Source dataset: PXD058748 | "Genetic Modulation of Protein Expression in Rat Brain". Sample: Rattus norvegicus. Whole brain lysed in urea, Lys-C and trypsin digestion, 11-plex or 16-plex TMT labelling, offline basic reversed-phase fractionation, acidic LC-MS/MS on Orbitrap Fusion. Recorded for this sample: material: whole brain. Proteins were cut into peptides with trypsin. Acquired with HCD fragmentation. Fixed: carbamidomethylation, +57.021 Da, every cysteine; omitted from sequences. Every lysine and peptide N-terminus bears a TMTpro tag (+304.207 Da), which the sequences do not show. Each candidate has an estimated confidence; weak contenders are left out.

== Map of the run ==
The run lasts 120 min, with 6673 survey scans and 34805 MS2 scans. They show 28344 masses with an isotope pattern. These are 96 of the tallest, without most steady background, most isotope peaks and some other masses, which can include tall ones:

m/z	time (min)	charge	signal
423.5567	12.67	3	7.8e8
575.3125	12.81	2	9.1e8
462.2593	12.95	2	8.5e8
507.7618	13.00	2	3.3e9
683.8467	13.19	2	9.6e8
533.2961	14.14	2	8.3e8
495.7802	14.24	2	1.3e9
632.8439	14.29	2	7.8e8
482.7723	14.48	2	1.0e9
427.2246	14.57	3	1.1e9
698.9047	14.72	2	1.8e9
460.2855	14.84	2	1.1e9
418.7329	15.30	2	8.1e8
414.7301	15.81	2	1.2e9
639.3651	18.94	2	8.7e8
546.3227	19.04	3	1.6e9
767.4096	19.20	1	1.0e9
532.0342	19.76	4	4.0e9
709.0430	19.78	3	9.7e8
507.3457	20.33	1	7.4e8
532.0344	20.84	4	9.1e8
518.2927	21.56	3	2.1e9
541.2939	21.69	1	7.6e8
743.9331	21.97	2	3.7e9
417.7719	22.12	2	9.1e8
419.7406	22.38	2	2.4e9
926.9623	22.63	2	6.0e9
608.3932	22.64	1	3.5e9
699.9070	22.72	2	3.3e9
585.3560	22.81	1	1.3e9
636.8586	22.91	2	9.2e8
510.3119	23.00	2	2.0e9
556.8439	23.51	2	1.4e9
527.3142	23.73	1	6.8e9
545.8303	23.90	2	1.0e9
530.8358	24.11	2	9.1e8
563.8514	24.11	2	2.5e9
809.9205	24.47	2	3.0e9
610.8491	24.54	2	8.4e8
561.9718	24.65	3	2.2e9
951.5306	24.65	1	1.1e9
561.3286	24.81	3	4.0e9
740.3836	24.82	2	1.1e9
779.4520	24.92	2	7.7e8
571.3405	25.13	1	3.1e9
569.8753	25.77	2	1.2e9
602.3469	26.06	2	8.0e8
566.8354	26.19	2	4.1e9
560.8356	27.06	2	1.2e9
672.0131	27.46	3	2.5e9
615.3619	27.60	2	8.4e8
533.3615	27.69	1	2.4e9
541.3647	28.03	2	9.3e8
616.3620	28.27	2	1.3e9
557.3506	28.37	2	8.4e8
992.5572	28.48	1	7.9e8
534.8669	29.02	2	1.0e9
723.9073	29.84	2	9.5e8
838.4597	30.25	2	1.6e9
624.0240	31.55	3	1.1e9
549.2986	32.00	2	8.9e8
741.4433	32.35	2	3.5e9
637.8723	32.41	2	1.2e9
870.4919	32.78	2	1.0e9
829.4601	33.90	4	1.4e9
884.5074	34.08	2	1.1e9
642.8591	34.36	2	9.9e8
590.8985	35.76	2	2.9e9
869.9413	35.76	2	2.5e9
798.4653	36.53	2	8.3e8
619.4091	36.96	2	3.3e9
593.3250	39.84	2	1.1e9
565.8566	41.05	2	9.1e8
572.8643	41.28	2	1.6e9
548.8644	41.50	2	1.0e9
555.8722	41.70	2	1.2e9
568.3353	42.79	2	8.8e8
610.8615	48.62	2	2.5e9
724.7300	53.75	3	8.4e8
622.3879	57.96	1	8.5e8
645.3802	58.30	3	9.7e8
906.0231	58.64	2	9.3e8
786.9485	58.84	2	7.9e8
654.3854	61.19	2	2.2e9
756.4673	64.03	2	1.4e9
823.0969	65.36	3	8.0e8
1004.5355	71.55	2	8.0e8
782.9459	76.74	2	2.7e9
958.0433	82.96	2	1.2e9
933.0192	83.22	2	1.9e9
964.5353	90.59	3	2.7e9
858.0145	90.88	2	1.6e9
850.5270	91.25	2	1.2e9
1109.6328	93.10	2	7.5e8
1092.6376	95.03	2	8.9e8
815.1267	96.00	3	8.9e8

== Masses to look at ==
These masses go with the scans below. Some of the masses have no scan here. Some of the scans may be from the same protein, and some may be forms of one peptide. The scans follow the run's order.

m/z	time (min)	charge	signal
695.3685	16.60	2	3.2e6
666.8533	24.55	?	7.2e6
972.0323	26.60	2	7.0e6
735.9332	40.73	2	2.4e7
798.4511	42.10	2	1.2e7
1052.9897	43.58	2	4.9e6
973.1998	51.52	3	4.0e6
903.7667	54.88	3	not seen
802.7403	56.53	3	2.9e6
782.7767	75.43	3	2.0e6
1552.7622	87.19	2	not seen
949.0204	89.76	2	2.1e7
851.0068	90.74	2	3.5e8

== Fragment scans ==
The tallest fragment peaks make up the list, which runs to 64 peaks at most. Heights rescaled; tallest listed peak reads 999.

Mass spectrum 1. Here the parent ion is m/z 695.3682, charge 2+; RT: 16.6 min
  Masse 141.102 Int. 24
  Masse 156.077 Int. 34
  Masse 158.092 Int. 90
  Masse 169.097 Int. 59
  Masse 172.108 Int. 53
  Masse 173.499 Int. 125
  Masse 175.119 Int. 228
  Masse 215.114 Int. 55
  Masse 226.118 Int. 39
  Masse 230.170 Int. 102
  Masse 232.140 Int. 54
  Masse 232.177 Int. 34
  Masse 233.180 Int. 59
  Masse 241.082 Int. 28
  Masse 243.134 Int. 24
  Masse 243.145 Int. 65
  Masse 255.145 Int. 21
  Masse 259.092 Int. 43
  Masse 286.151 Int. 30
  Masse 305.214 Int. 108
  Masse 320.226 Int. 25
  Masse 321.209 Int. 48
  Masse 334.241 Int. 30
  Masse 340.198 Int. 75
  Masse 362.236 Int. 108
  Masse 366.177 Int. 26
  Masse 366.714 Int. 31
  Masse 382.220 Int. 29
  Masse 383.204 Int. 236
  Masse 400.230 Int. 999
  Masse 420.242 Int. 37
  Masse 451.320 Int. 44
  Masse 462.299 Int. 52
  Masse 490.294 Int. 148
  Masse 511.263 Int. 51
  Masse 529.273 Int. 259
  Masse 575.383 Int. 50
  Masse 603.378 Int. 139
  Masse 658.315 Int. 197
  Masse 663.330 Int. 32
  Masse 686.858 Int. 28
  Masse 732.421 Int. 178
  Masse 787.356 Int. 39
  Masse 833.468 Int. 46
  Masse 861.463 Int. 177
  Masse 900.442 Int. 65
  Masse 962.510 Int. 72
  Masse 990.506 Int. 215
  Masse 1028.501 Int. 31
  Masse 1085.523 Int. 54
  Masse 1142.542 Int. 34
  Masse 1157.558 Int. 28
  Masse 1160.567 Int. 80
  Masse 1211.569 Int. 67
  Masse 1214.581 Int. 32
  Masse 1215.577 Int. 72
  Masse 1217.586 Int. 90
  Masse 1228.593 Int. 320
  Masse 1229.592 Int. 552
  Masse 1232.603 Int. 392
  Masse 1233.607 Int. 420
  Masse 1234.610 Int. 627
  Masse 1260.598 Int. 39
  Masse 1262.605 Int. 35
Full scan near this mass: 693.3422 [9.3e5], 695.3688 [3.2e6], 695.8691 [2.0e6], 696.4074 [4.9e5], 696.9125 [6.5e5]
ID: GQLEEEPAGR
Confidence in the match: secure
Source protein: C3H1-type domain-containing protein (Zc3h11a, A0ABK0LL44)
Explained peaks: int PA-CO 141.102, y1-NH3 158.092, int PA 169.097, y1 175.119, y2-NH3 215.114, int PAG 226.118, y2 232.140, int EE-H2O 241.082, int LE 243.134, int EE 259.092, y3-NH3 286.151, tag ion 305.214, a1 334.241, b1 362.236, y4-H2O 382.220, y4-NH3 383.204, y4 400.230, a2 462.299, b2 490.294, y5-H2O 511.263, y5 529.273, a3 575.383, b3 603.378, y6 658.315, precursor-NH3(2+) 686.858, b4 732.421, y7 787.356, a5 833.468, b5 861.463, y8 900.442, a6 962.510, b6 990.506, y9 1028.501

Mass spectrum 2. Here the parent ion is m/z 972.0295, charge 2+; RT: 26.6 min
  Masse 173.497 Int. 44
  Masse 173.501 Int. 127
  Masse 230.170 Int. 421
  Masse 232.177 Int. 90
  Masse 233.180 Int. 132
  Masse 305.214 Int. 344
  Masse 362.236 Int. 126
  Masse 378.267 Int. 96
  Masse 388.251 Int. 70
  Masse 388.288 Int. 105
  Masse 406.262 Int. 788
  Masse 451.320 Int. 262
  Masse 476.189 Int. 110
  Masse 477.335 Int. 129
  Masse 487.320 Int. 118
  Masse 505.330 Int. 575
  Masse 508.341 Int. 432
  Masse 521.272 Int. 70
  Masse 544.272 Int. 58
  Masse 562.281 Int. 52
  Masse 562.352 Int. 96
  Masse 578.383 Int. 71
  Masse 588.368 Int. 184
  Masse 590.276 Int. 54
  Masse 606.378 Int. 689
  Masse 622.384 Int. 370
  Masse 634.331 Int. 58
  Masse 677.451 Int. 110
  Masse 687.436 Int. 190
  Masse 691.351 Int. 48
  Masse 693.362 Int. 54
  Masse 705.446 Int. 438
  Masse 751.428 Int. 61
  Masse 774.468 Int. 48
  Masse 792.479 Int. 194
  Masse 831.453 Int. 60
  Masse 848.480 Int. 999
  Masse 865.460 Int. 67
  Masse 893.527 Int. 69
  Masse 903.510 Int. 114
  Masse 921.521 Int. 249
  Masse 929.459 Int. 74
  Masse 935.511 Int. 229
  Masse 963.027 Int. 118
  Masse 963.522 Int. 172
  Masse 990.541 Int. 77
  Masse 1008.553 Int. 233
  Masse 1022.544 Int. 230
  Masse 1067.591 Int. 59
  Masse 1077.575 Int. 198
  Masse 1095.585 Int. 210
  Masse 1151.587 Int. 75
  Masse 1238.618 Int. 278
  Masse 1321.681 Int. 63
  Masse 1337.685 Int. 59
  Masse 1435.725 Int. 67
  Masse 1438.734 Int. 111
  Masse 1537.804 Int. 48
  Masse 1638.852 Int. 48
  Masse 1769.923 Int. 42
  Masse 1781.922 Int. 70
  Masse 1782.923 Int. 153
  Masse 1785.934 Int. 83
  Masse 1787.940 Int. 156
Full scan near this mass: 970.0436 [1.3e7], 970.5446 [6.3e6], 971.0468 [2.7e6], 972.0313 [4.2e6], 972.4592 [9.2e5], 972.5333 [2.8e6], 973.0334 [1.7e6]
ID: TVTVSESSPENGK
Confidence in the match: secure
Source protein: G-protein coupled receptor-associated sorting protein 1 (Gprasp1, Q920R4)
Explained peaks: tag ion 305.214, a1 378.267, b1 406.262, y1 451.320, a2 477.335, b2-H2O 487.320, b2 505.330, y2 508.341, a3 578.383, b3-H2O 588.368, b3 606.378, y3 622.384, a4 677.451, b4-H2O 687.436, b4 705.446, y4 751.428, b5-H2O 774.468, b5 792.479, y5-NH3 831.453, y5 848.480, a6 893.527, b6-H2O 903.510, b6 921.521, y6 935.511, precursor-H2O(2+) 963.027, precursor-NH3(2+) 963.522, b7-H2O 990.541, b7 1008.553, y7 1022.544, a8 1067.591, b8-H2O 1077.575, b8 1095.585, y8 1151.587, y9 1238.618, b10 1321.681, y10 1337.685, b11 1435.725, y11 1438.734, y12 1537.804

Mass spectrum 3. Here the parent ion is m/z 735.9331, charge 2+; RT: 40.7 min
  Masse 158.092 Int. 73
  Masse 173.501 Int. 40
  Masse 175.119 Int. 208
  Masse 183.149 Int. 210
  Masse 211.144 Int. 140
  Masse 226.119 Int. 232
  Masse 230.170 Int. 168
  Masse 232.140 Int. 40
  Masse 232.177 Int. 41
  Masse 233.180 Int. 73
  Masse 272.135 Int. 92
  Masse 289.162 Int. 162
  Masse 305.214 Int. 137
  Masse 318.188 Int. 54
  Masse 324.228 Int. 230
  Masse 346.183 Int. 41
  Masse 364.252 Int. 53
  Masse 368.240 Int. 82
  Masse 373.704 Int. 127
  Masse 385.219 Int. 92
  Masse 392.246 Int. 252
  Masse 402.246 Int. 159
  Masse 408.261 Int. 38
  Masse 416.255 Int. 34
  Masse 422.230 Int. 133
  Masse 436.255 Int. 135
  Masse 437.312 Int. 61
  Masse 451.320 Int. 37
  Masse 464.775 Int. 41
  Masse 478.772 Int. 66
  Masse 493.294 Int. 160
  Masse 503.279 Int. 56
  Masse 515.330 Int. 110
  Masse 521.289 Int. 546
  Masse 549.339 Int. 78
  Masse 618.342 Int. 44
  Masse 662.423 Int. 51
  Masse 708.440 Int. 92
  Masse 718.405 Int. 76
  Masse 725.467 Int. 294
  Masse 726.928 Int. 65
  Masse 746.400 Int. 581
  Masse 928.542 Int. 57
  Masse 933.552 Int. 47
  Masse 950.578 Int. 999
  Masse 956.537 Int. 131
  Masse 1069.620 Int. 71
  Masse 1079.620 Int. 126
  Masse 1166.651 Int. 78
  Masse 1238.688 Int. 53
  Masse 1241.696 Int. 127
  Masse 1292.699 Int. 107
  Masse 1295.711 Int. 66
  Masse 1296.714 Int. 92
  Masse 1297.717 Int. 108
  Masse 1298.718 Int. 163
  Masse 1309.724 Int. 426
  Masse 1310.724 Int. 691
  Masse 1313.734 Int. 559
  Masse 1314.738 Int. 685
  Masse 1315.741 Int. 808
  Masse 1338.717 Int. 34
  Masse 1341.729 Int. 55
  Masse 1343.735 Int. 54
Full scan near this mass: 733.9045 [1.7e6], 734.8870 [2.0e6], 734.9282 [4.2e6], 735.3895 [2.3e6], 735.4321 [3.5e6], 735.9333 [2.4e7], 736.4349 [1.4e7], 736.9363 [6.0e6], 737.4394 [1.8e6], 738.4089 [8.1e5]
ID: SEPQPIIIGGR
Confidence in the match: secure
Source protein: Roundabout guidance receptor 2 (Robo2, A0ABK0KW91)
Explained peaks: y1-NH3 158.092, y1 175.119, int PI-CO 183.149, int PI 211.144, int PQ 226.119, y2 232.140, y3-NH3 272.135, y3 289.162, tag ion 305.214, int PII 324.228, a1 364.252, y4-NH3 385.219, b1 392.246, y4 402.246, int PQPI 436.255, int PIII 437.312, a2 493.294, b2-H2O 503.279, y5 515.330, b2 521.289, int PQPII 549.339, b3 618.342, int PQPIII 662.423, y7-NH3 708.440, a4 718.405, y7 725.467, precursor-H2O(2+) 726.928, b4 746.400, a6 928.542, y9-NH3 933.552, y9 950.578, b6 956.537, b7 1069.620, y10 1079.620

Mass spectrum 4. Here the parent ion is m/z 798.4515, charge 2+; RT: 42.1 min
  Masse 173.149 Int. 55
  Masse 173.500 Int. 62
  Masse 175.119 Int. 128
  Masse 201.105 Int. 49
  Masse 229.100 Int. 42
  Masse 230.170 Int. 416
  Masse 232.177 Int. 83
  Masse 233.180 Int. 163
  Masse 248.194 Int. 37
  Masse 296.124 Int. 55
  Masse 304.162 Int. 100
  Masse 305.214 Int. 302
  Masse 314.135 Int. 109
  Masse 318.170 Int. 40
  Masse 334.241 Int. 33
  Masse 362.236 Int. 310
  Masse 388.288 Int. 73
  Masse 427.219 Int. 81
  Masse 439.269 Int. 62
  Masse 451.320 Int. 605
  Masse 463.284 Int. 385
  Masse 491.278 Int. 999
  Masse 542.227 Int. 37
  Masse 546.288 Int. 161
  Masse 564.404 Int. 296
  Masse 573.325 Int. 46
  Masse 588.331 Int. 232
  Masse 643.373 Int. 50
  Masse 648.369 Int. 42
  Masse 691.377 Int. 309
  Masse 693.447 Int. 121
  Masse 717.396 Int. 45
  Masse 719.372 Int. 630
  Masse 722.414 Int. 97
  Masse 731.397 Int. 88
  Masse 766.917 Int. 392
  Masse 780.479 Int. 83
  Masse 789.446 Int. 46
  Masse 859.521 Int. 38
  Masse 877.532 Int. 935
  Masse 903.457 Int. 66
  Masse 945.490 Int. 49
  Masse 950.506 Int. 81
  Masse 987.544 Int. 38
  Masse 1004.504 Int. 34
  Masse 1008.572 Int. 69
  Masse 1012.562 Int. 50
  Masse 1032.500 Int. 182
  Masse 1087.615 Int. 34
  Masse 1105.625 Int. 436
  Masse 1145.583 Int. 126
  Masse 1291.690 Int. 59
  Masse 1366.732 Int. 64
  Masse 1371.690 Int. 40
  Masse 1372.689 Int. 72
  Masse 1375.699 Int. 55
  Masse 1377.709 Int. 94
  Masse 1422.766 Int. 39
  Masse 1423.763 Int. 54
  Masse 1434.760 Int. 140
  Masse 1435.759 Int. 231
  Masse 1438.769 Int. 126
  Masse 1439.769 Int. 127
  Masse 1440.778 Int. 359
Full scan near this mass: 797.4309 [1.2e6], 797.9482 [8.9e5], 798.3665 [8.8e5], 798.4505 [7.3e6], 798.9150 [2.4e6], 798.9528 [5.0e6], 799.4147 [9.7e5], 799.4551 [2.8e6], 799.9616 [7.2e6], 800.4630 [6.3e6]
ID: GEPMPSELK
Confidence in the match: secure
Source protein: Glyoxylate reductase/hydroxypyruvate reductase (Grhpr, A0A8J8XIM5)
Explained peaks: int PM-CO 201.105, int PM 229.100, int PSE-H2O 296.124, tag ion 305.214, int PSE 314.135, a1 334.241, b1 362.236, int PSEL 427.219, y5(2+) 439.269, y1 451.320, a2 463.284, b2 491.278, int PMPSE 542.227, y2 564.404, b3 588.331, a4 691.377, y3 693.447, b4 719.372, y4 780.479, precursor-H2O(2+) 789.446, y5-H2O 859.521, y5 877.532, b6 903.457, a7 1004.504, y6 1008.572, b7 1032.500, y7-H2O 1087.615, y7 1105.625, b8 1145.583

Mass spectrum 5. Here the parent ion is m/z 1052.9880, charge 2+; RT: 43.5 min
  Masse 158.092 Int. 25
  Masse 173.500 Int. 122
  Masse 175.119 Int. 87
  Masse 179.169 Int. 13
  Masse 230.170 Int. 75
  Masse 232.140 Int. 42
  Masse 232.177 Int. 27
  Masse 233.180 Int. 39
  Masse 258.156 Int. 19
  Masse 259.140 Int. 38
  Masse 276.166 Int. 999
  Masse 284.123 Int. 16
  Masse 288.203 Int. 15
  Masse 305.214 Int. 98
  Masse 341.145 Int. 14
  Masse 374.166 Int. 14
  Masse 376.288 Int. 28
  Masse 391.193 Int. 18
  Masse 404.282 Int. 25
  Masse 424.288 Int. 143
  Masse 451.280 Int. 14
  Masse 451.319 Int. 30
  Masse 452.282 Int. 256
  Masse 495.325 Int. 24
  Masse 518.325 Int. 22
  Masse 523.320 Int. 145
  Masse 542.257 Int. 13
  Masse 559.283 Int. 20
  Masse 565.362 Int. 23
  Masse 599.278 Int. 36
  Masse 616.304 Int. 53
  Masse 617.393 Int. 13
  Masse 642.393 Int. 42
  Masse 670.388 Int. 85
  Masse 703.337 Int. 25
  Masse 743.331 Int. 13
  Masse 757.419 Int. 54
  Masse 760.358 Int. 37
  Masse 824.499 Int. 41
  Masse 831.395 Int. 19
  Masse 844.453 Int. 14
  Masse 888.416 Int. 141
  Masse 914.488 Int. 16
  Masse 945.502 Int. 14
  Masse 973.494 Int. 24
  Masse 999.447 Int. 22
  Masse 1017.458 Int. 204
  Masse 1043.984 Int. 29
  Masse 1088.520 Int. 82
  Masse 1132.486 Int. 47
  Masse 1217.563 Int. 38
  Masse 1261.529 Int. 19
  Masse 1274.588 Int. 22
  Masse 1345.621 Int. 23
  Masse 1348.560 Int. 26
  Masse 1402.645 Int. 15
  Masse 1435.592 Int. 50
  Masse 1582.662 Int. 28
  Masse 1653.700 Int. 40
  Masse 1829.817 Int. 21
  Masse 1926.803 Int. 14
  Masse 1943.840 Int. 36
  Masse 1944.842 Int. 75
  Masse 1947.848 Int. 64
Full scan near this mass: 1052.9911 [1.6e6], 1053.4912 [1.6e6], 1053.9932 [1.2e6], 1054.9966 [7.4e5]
ID: FAFSSEDEGAGSGPADTR
Confidence in the match: secure
Source protein: non-specific serine/threonine protein kinase (Mast3, A0A8I6A5R8)
Explained peaks: y1-NH3 158.092, y1 175.119, y2-H2O 258.156, y2-NH3 259.140, y2 276.166, int PAD 284.123, tag ion 305.214, int GPAD 341.145, y3-NH3 374.166, y3 391.193, a1 424.288, b1 452.282, a2 495.325, b2 523.320, y5-NH3 542.257, y5 559.283, y6-NH3 599.278, y6 616.304, a3 642.393, b3 670.388, y7 703.337, y8-NH3 743.331, b4 757.419, y8 760.358, y9 831.395, b5 844.453, y10 888.416, a6 945.502, b6 973.494, y11-H2O 999.447, y11 1017.458, precursor-H2O(2+) 1043.984, b7 1088.520, y12 1132.486, b8 1217.563, y13 1261.529, b9 1274.588, b10 1345.621, y14 1348.560, b11 1402.645, y15 1435.592, y16 1582.662, y17 1653.700, b16 1829.817

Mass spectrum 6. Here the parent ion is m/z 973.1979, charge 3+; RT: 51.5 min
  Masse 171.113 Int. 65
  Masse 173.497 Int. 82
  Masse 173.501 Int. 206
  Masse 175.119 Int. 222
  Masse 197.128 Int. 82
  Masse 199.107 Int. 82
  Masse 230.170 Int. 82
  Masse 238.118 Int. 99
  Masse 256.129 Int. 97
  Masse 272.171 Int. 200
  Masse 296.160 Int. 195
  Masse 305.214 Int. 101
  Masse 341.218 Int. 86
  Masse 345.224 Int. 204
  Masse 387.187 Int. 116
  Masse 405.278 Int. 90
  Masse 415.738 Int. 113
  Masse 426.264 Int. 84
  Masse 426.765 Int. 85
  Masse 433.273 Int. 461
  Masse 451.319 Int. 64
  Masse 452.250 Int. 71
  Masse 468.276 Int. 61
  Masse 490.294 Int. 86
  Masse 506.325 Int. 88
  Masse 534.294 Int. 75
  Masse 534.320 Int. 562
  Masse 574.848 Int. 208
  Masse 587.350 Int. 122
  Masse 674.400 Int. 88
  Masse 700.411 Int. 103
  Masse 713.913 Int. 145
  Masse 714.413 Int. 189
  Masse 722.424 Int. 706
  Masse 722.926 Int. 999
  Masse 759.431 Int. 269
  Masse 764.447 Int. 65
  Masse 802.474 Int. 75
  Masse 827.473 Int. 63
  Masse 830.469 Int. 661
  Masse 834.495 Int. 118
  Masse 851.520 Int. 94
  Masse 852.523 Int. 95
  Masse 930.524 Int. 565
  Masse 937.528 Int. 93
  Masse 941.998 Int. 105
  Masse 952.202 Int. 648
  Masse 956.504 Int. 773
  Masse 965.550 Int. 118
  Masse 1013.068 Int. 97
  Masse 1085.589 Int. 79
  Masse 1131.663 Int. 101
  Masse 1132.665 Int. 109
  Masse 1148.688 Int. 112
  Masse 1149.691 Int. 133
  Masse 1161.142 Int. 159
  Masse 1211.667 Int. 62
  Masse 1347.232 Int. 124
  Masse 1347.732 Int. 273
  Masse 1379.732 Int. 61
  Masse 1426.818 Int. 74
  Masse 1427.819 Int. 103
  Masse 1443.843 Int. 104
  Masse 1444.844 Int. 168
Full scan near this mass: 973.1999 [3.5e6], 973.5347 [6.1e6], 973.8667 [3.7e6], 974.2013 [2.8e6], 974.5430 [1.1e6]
ID: QTPQAPTGLM[Oxidation]EPPTPVTPVVQRPR
Confidence in the match: probable
Source protein: Synapsin-3 (Syn3, O70441)
Explained peaks: y1 175.119, int PTG-H2O 238.118, int PTG 256.129, y2 272.171, int PPT 296.160, tag ion 305.214, a1 405.278, y7(2+) 426.264, y7(2+)+i 426.765, b1 433.273, y8-NH3(2+) 468.276, a2 506.325, b2 534.320, y10(2+) 574.848, y13-NH3(2+) 713.913, y13-NH3(2+)+i 714.413, y13(2+) 722.424, y13(2+)+i 722.926, b4 759.431, a5 802.474, b5 830.469, y7-NH3 834.495, y7 851.520, y7+i 852.523, b8 1085.589, y10-NH3 1131.663, y10-NH3+i 1132.665, y10 1148.688, y10+i 1149.691, y13-NH3 1426.818, y13-NH3+i 1427.819, y13 1443.843, y13+i 1444.844

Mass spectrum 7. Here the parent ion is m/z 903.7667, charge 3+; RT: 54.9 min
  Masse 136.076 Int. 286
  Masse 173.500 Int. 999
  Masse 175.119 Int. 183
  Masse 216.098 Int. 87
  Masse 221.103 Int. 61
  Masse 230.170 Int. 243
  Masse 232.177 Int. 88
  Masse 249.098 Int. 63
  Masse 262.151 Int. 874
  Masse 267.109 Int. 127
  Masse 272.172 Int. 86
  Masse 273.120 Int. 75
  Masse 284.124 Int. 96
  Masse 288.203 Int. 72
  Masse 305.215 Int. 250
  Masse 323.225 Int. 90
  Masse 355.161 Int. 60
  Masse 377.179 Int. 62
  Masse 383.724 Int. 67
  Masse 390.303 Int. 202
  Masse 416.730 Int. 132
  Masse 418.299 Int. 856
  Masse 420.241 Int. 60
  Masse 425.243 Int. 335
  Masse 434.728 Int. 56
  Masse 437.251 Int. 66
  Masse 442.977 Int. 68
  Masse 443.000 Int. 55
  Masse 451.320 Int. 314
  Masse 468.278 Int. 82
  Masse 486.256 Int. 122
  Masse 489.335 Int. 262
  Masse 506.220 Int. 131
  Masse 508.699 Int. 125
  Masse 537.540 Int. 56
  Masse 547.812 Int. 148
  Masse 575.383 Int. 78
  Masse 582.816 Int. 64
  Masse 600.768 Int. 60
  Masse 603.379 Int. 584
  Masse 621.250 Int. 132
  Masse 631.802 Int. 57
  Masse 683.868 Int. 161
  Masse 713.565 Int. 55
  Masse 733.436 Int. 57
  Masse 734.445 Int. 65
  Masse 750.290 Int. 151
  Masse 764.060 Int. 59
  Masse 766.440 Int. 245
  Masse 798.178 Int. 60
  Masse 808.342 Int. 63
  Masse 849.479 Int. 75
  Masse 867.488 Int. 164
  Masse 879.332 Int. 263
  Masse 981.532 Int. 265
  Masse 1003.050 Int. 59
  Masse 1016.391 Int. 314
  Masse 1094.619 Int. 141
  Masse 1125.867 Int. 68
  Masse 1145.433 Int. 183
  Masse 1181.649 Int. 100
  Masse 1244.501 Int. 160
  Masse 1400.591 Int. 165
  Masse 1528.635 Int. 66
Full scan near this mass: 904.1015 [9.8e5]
ID: LANYTNLSQGVVEHEEDEDSR
Confidence in the match: secure
Source protein: Solute carrier family 12 member 7 (Slc12a7, Q5RK27)
Explained peaks: Imm-Y 136.076, y1 175.119, int TN 216.098, int EH-H2O 249.098, y2 262.151, int EH 267.109, int SQG 273.120, tag ion 305.215, y3 377.179, a1 390.303, b1 418.299, b2 489.335, y4 506.220, y8(2+) 508.699, a3 575.383, b3 603.379, y5 621.250, y6 750.290, b4 766.440, y14(2+) 808.342, b5-H2O 849.479, b5 867.488, y7 879.332, b6 981.532, y8 1016.391, b7 1094.619, y9 1145.433, b8 1181.649, y10 1244.501, y12 1400.591

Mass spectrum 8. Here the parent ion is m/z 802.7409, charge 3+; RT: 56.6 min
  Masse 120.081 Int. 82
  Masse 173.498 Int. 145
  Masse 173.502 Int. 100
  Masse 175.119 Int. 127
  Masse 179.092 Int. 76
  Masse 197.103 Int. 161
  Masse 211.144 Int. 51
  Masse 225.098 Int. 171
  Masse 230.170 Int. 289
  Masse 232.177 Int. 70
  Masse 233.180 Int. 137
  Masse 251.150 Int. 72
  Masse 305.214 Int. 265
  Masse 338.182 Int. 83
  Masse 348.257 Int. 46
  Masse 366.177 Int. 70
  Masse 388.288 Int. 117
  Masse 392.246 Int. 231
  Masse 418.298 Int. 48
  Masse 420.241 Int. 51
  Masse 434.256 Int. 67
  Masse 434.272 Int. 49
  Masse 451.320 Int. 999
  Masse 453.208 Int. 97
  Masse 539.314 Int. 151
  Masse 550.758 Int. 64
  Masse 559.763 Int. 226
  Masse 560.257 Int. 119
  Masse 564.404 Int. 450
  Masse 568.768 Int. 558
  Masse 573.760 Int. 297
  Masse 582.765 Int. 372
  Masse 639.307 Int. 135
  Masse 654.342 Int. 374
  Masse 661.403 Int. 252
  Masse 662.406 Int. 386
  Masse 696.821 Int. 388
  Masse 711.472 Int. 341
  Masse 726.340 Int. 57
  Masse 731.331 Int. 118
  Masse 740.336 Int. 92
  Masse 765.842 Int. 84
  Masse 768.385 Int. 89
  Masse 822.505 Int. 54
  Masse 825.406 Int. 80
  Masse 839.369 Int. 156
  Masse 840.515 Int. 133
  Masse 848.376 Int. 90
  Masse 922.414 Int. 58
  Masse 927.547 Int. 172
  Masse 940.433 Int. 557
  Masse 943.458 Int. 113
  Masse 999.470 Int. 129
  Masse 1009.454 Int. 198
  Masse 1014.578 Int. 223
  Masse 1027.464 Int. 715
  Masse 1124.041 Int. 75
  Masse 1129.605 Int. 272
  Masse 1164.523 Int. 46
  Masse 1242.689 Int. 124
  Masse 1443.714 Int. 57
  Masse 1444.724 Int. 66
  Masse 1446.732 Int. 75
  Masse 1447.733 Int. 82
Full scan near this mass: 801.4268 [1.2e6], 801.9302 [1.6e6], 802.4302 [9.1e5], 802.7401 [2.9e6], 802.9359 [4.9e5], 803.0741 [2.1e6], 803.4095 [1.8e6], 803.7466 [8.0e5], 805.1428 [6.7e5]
ID: SFDNGDSHLDSSEFLK
Confidence in the match: secure
Source protein: Follistatin-related protein 1 (Fstl1, Q62632)
Explained peaks: Imm-F 120.081, int SH-CO 197.103, int SH 225.098, int HL 251.150, tag ion 305.214, int SHL 338.182, int HLD 366.177, b1 392.246, y1 451.320, int DSHL 453.208, b2 539.314, y2 564.404, b8-H2O(2+) 573.760, b8(2+) 582.765, b9(2+) 639.307, b3 654.342, b10(2+) 696.821, y3 711.472, b11-H2O(2+) 731.331, b11(2+) 740.336, b4 768.385, y4-H2O 822.505, b5 825.406, b13-H2O(2+) 839.369, y4 840.515, b13(2+) 848.376, b6-H2O 922.414, y5 927.547, b6 940.433, y15-NH3(2+) 999.470, b7-H2O 1009.454, y6 1014.578, b7 1027.464, y7 1129.605, b8 1164.523, y8 1242.689

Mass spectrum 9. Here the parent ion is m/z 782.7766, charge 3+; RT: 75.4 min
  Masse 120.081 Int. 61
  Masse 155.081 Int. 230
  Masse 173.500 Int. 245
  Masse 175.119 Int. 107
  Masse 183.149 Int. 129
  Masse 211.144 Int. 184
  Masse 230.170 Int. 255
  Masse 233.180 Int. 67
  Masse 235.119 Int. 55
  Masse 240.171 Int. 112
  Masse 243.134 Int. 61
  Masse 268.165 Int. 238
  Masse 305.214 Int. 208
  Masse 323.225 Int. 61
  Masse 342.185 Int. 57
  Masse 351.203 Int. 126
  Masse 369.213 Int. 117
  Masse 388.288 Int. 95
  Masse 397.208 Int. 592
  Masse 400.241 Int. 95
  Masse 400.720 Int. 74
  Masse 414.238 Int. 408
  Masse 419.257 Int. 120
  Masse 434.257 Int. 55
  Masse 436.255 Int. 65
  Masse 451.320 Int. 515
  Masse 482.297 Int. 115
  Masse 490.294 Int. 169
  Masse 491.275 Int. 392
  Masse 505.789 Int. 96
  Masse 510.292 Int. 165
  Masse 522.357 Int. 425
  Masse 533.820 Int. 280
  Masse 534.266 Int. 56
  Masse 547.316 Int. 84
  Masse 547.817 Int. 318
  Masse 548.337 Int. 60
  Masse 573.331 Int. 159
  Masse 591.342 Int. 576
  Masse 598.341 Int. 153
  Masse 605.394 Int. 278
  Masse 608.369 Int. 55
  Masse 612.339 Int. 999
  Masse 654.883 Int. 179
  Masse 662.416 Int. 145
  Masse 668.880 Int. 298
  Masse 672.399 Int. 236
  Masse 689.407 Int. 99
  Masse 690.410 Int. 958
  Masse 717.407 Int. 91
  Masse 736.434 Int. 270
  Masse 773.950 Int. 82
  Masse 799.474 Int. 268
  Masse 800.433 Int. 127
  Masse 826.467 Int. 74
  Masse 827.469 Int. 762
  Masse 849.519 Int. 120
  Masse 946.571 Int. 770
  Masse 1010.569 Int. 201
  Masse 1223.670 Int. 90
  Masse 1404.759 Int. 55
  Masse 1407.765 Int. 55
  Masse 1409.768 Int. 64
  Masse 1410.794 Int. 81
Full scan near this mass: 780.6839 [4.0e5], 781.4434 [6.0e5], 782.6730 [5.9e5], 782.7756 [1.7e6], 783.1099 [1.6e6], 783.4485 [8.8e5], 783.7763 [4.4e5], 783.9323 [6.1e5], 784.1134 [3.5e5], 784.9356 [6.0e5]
ID: NATVHPGLELPLM[Oxidation]MAK
Confidence in the match: uncertain
Lower-ranked matches: NATVHPGLELPLMM[Oxidation]AK, uncertain
Source protein: Phosphoribosyl pyrophosphate synthase-associated protein 1 (Prpsap1, Q63468)
Explained peaks (top candidate): int PG 155.081, int LP-CO 183.149, int LP 211.144, int HP 235.119, int LE 243.134, int PGL 268.165, tag ion 305.214, int PGLE 397.208, y4(2+) 400.720, b5(2+) 414.238, b1 419.257, y1 451.320, b2 490.294, b7(2+) 491.275, y6(2+) 505.789, int PGLEL 510.292, y2 522.357, b8(2+) 547.817, b3-H2O 573.331, b3 591.342, b9(2+) 612.339, a4 662.416, b10(2+) 668.880, b4-H2O 672.399, b4 690.410, b11(2+) 717.407, y4-CH4SO 736.434, b12(2+) 773.950, a5 799.474, y4 800.433, b5 827.469, y5-CH4SO 849.519, y6-CH4SO 946.571, y6 1010.569, b9 1223.670

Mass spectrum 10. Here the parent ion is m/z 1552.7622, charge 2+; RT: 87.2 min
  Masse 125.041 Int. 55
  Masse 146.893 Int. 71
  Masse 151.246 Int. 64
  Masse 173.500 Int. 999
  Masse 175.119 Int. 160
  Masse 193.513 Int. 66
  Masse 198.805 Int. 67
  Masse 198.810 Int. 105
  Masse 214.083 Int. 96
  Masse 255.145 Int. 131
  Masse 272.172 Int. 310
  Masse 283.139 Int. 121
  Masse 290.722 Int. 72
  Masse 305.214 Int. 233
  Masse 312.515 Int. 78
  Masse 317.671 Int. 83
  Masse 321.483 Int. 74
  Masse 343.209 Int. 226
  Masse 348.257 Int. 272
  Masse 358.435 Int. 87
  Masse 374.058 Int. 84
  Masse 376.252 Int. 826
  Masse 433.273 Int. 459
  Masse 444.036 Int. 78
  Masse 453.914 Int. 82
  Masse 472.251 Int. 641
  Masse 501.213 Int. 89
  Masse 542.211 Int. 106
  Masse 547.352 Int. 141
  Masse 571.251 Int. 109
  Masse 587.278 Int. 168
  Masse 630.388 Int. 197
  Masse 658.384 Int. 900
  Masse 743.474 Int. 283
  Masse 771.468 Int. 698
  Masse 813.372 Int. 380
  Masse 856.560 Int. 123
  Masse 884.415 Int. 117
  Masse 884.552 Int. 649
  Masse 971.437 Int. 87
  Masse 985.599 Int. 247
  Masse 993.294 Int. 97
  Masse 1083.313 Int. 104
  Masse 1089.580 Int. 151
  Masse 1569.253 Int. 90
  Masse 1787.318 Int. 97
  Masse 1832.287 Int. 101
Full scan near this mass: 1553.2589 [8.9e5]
ID: AGPQLLTPGQMGDSLESFSAPEDEAPR
Confidence in the match: secure
Source protein: Phosphatase and actin regulator 2 (Phactr2, P62025)
Explained peaks: y1 175.119, y2-NH3 255.145, y2 272.172, int GPQ 283.139, tag ion 305.214, y3 343.209, a1 348.257, b1 376.252, b2 433.273, y4 472.251, int PEDEA 542.211, y5 587.278, a4 630.388, b4 658.384, a5 743.474, b5 771.468, y7 813.372, a6 856.560, y8 884.415, b6 884.552, y9 971.437, b7 985.599

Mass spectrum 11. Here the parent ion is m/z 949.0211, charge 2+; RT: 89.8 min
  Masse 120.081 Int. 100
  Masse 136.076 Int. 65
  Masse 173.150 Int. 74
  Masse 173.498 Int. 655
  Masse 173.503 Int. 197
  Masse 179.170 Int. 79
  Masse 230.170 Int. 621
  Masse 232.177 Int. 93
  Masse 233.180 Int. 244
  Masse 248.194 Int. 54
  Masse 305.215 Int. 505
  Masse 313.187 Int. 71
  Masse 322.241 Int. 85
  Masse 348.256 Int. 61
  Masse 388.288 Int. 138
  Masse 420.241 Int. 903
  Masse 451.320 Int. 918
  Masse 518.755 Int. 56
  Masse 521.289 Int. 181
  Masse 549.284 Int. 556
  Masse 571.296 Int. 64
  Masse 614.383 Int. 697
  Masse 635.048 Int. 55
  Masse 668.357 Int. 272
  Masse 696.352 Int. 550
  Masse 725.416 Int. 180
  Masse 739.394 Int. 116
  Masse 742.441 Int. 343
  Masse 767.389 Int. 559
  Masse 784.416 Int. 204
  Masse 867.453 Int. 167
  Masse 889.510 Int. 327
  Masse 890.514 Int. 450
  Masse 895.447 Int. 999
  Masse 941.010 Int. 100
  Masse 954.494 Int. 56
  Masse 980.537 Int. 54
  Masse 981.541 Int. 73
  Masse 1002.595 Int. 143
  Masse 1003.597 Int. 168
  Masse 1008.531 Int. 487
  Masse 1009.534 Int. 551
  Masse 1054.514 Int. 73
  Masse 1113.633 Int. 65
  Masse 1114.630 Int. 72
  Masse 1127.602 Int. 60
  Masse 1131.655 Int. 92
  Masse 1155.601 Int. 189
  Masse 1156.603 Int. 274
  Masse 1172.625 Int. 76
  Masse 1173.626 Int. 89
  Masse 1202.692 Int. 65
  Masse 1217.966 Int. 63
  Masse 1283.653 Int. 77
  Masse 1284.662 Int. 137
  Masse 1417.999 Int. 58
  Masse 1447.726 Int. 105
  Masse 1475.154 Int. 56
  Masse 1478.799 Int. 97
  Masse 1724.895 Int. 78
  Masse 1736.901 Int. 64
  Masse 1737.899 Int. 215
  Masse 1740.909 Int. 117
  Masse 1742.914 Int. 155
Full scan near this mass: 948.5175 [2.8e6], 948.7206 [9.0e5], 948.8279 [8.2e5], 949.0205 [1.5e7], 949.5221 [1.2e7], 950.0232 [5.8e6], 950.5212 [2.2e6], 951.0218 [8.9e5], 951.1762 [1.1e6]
ID: DEFAQLFQYK
Confidence in the match: secure
Source protein: Autophagy-related protein 9A (Atg9a, Q5FWU3)
Explained peaks: Imm-F 120.081, Imm-Y 136.076, tag ion 305.215, int AQL 313.187, b1 420.241, y1 451.320, a2 521.289, b2 549.284, y2 614.383, a3 668.357, b3 696.352, y3-NH3 725.416, a4 739.394, y3 742.441, b4 767.389, a5 867.453, y4 889.510, b5 895.447, a6 980.537, y5 1002.595, y5+i 1003.597, b6 1008.531, b6+i 1009.534, y6-NH3 1113.633, y6-NH3+i 1114.630, a7 1127.602, b7 1155.601, b8 1283.653

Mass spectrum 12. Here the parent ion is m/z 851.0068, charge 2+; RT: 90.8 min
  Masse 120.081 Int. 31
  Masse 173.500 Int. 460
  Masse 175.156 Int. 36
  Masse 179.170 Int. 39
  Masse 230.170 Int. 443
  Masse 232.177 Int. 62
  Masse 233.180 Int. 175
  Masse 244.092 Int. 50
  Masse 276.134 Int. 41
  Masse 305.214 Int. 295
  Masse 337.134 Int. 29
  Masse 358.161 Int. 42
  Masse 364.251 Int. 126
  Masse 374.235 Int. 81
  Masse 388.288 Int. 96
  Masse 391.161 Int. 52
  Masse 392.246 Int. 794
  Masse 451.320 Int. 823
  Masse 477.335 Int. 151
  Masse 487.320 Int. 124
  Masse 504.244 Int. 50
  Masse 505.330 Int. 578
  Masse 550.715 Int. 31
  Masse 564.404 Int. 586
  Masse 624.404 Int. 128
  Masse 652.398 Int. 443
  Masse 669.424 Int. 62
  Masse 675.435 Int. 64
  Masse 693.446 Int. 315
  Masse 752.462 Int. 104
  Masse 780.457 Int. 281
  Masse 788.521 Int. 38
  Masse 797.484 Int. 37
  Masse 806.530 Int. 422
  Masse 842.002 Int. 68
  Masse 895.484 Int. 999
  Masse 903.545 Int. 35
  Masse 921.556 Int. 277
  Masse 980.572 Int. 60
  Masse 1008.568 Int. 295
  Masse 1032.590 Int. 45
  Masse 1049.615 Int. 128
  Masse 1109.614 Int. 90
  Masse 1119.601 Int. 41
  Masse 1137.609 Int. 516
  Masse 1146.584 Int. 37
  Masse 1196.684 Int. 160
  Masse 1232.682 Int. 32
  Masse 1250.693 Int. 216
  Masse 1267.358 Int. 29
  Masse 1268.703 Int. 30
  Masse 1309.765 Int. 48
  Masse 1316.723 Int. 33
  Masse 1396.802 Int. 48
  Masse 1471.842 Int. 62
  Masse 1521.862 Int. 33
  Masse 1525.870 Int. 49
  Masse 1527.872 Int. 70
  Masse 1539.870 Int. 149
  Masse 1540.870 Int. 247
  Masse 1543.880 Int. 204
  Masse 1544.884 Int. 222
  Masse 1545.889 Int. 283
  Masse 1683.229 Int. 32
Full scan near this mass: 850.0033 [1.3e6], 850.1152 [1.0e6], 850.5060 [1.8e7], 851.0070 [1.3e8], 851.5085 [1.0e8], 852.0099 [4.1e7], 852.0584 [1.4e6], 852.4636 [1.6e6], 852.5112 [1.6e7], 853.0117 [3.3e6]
ID: SLFQDLELK
Confidence in the match: secure
Source protein: Glutamate receptor 2 (Gria2, P19491)
Explained peaks: Imm-F 120.081, int QD 244.092, int FQ 276.134, tag ion 305.214, int DLE 358.161, a1 364.251, int FQD 391.161, b1 392.246, y1 451.320, a2 477.335, b2-H2O 487.320, int LFQD 504.244, b2 505.330, y2 564.404, a3 624.404, b3 652.398, y3-H2O 675.435, y3 693.446, a4 752.462, b4 780.457, y4-H2O 788.521, y4 806.530, precursor-H2O(2+) 842.002, b5 895.484, y5-H2O 903.545, y5 921.556, a6 980.572, b6 1008.568, y6-NH3 1032.590, y6 1049.615, a7 1109.614, b7-H2O 1119.601, b7 1137.609, y7 1196.684, b8-H2O 1232.682, b8 1250.693, y8 1309.765

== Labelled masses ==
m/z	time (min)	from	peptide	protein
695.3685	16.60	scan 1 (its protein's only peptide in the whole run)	GQLEEEPAGR	Zc3h11a (rests on one peptide)
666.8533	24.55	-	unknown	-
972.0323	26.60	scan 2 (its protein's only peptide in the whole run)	TVTVSESSPENGK	Gprasp1 (rests on one peptide)
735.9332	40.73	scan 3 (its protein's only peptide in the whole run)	SEPQPIIIGGR	Robo2 (rests on one peptide)
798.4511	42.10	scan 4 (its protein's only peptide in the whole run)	GEPMPSELK	Grhpr (rests on one peptide)
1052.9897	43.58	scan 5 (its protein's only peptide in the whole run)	FAFSSEDEGAGSGPADTR	Mast3 (rests on one peptide)
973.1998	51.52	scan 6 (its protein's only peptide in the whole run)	QTPQAPTGLM[Oxidation]EPPTPVTPVVQRPR	Syn3 (rests on one peptide)
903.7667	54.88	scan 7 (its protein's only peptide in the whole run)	LANYTNLSQGVVEHEEDEDSR	Slc12a7 (rests on one peptide)
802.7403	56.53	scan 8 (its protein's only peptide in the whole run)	SFDNGDSHLDSSEFLK	Fstl1 (rests on one peptide)
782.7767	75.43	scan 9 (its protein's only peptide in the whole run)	NATVHPGLELPLM[Oxidation]MAK (site uncertain)	Prpsap1 (rests on one peptide)
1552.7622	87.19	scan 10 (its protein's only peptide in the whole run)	AGPQLLTPGQMGDSLESFSAPEDEAPR	Phactr2 (rests on one peptide)
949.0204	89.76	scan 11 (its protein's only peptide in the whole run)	DEFAQLFQYK	Atg9a (rests on one peptide)
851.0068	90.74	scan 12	SLFQDLELK	Gria2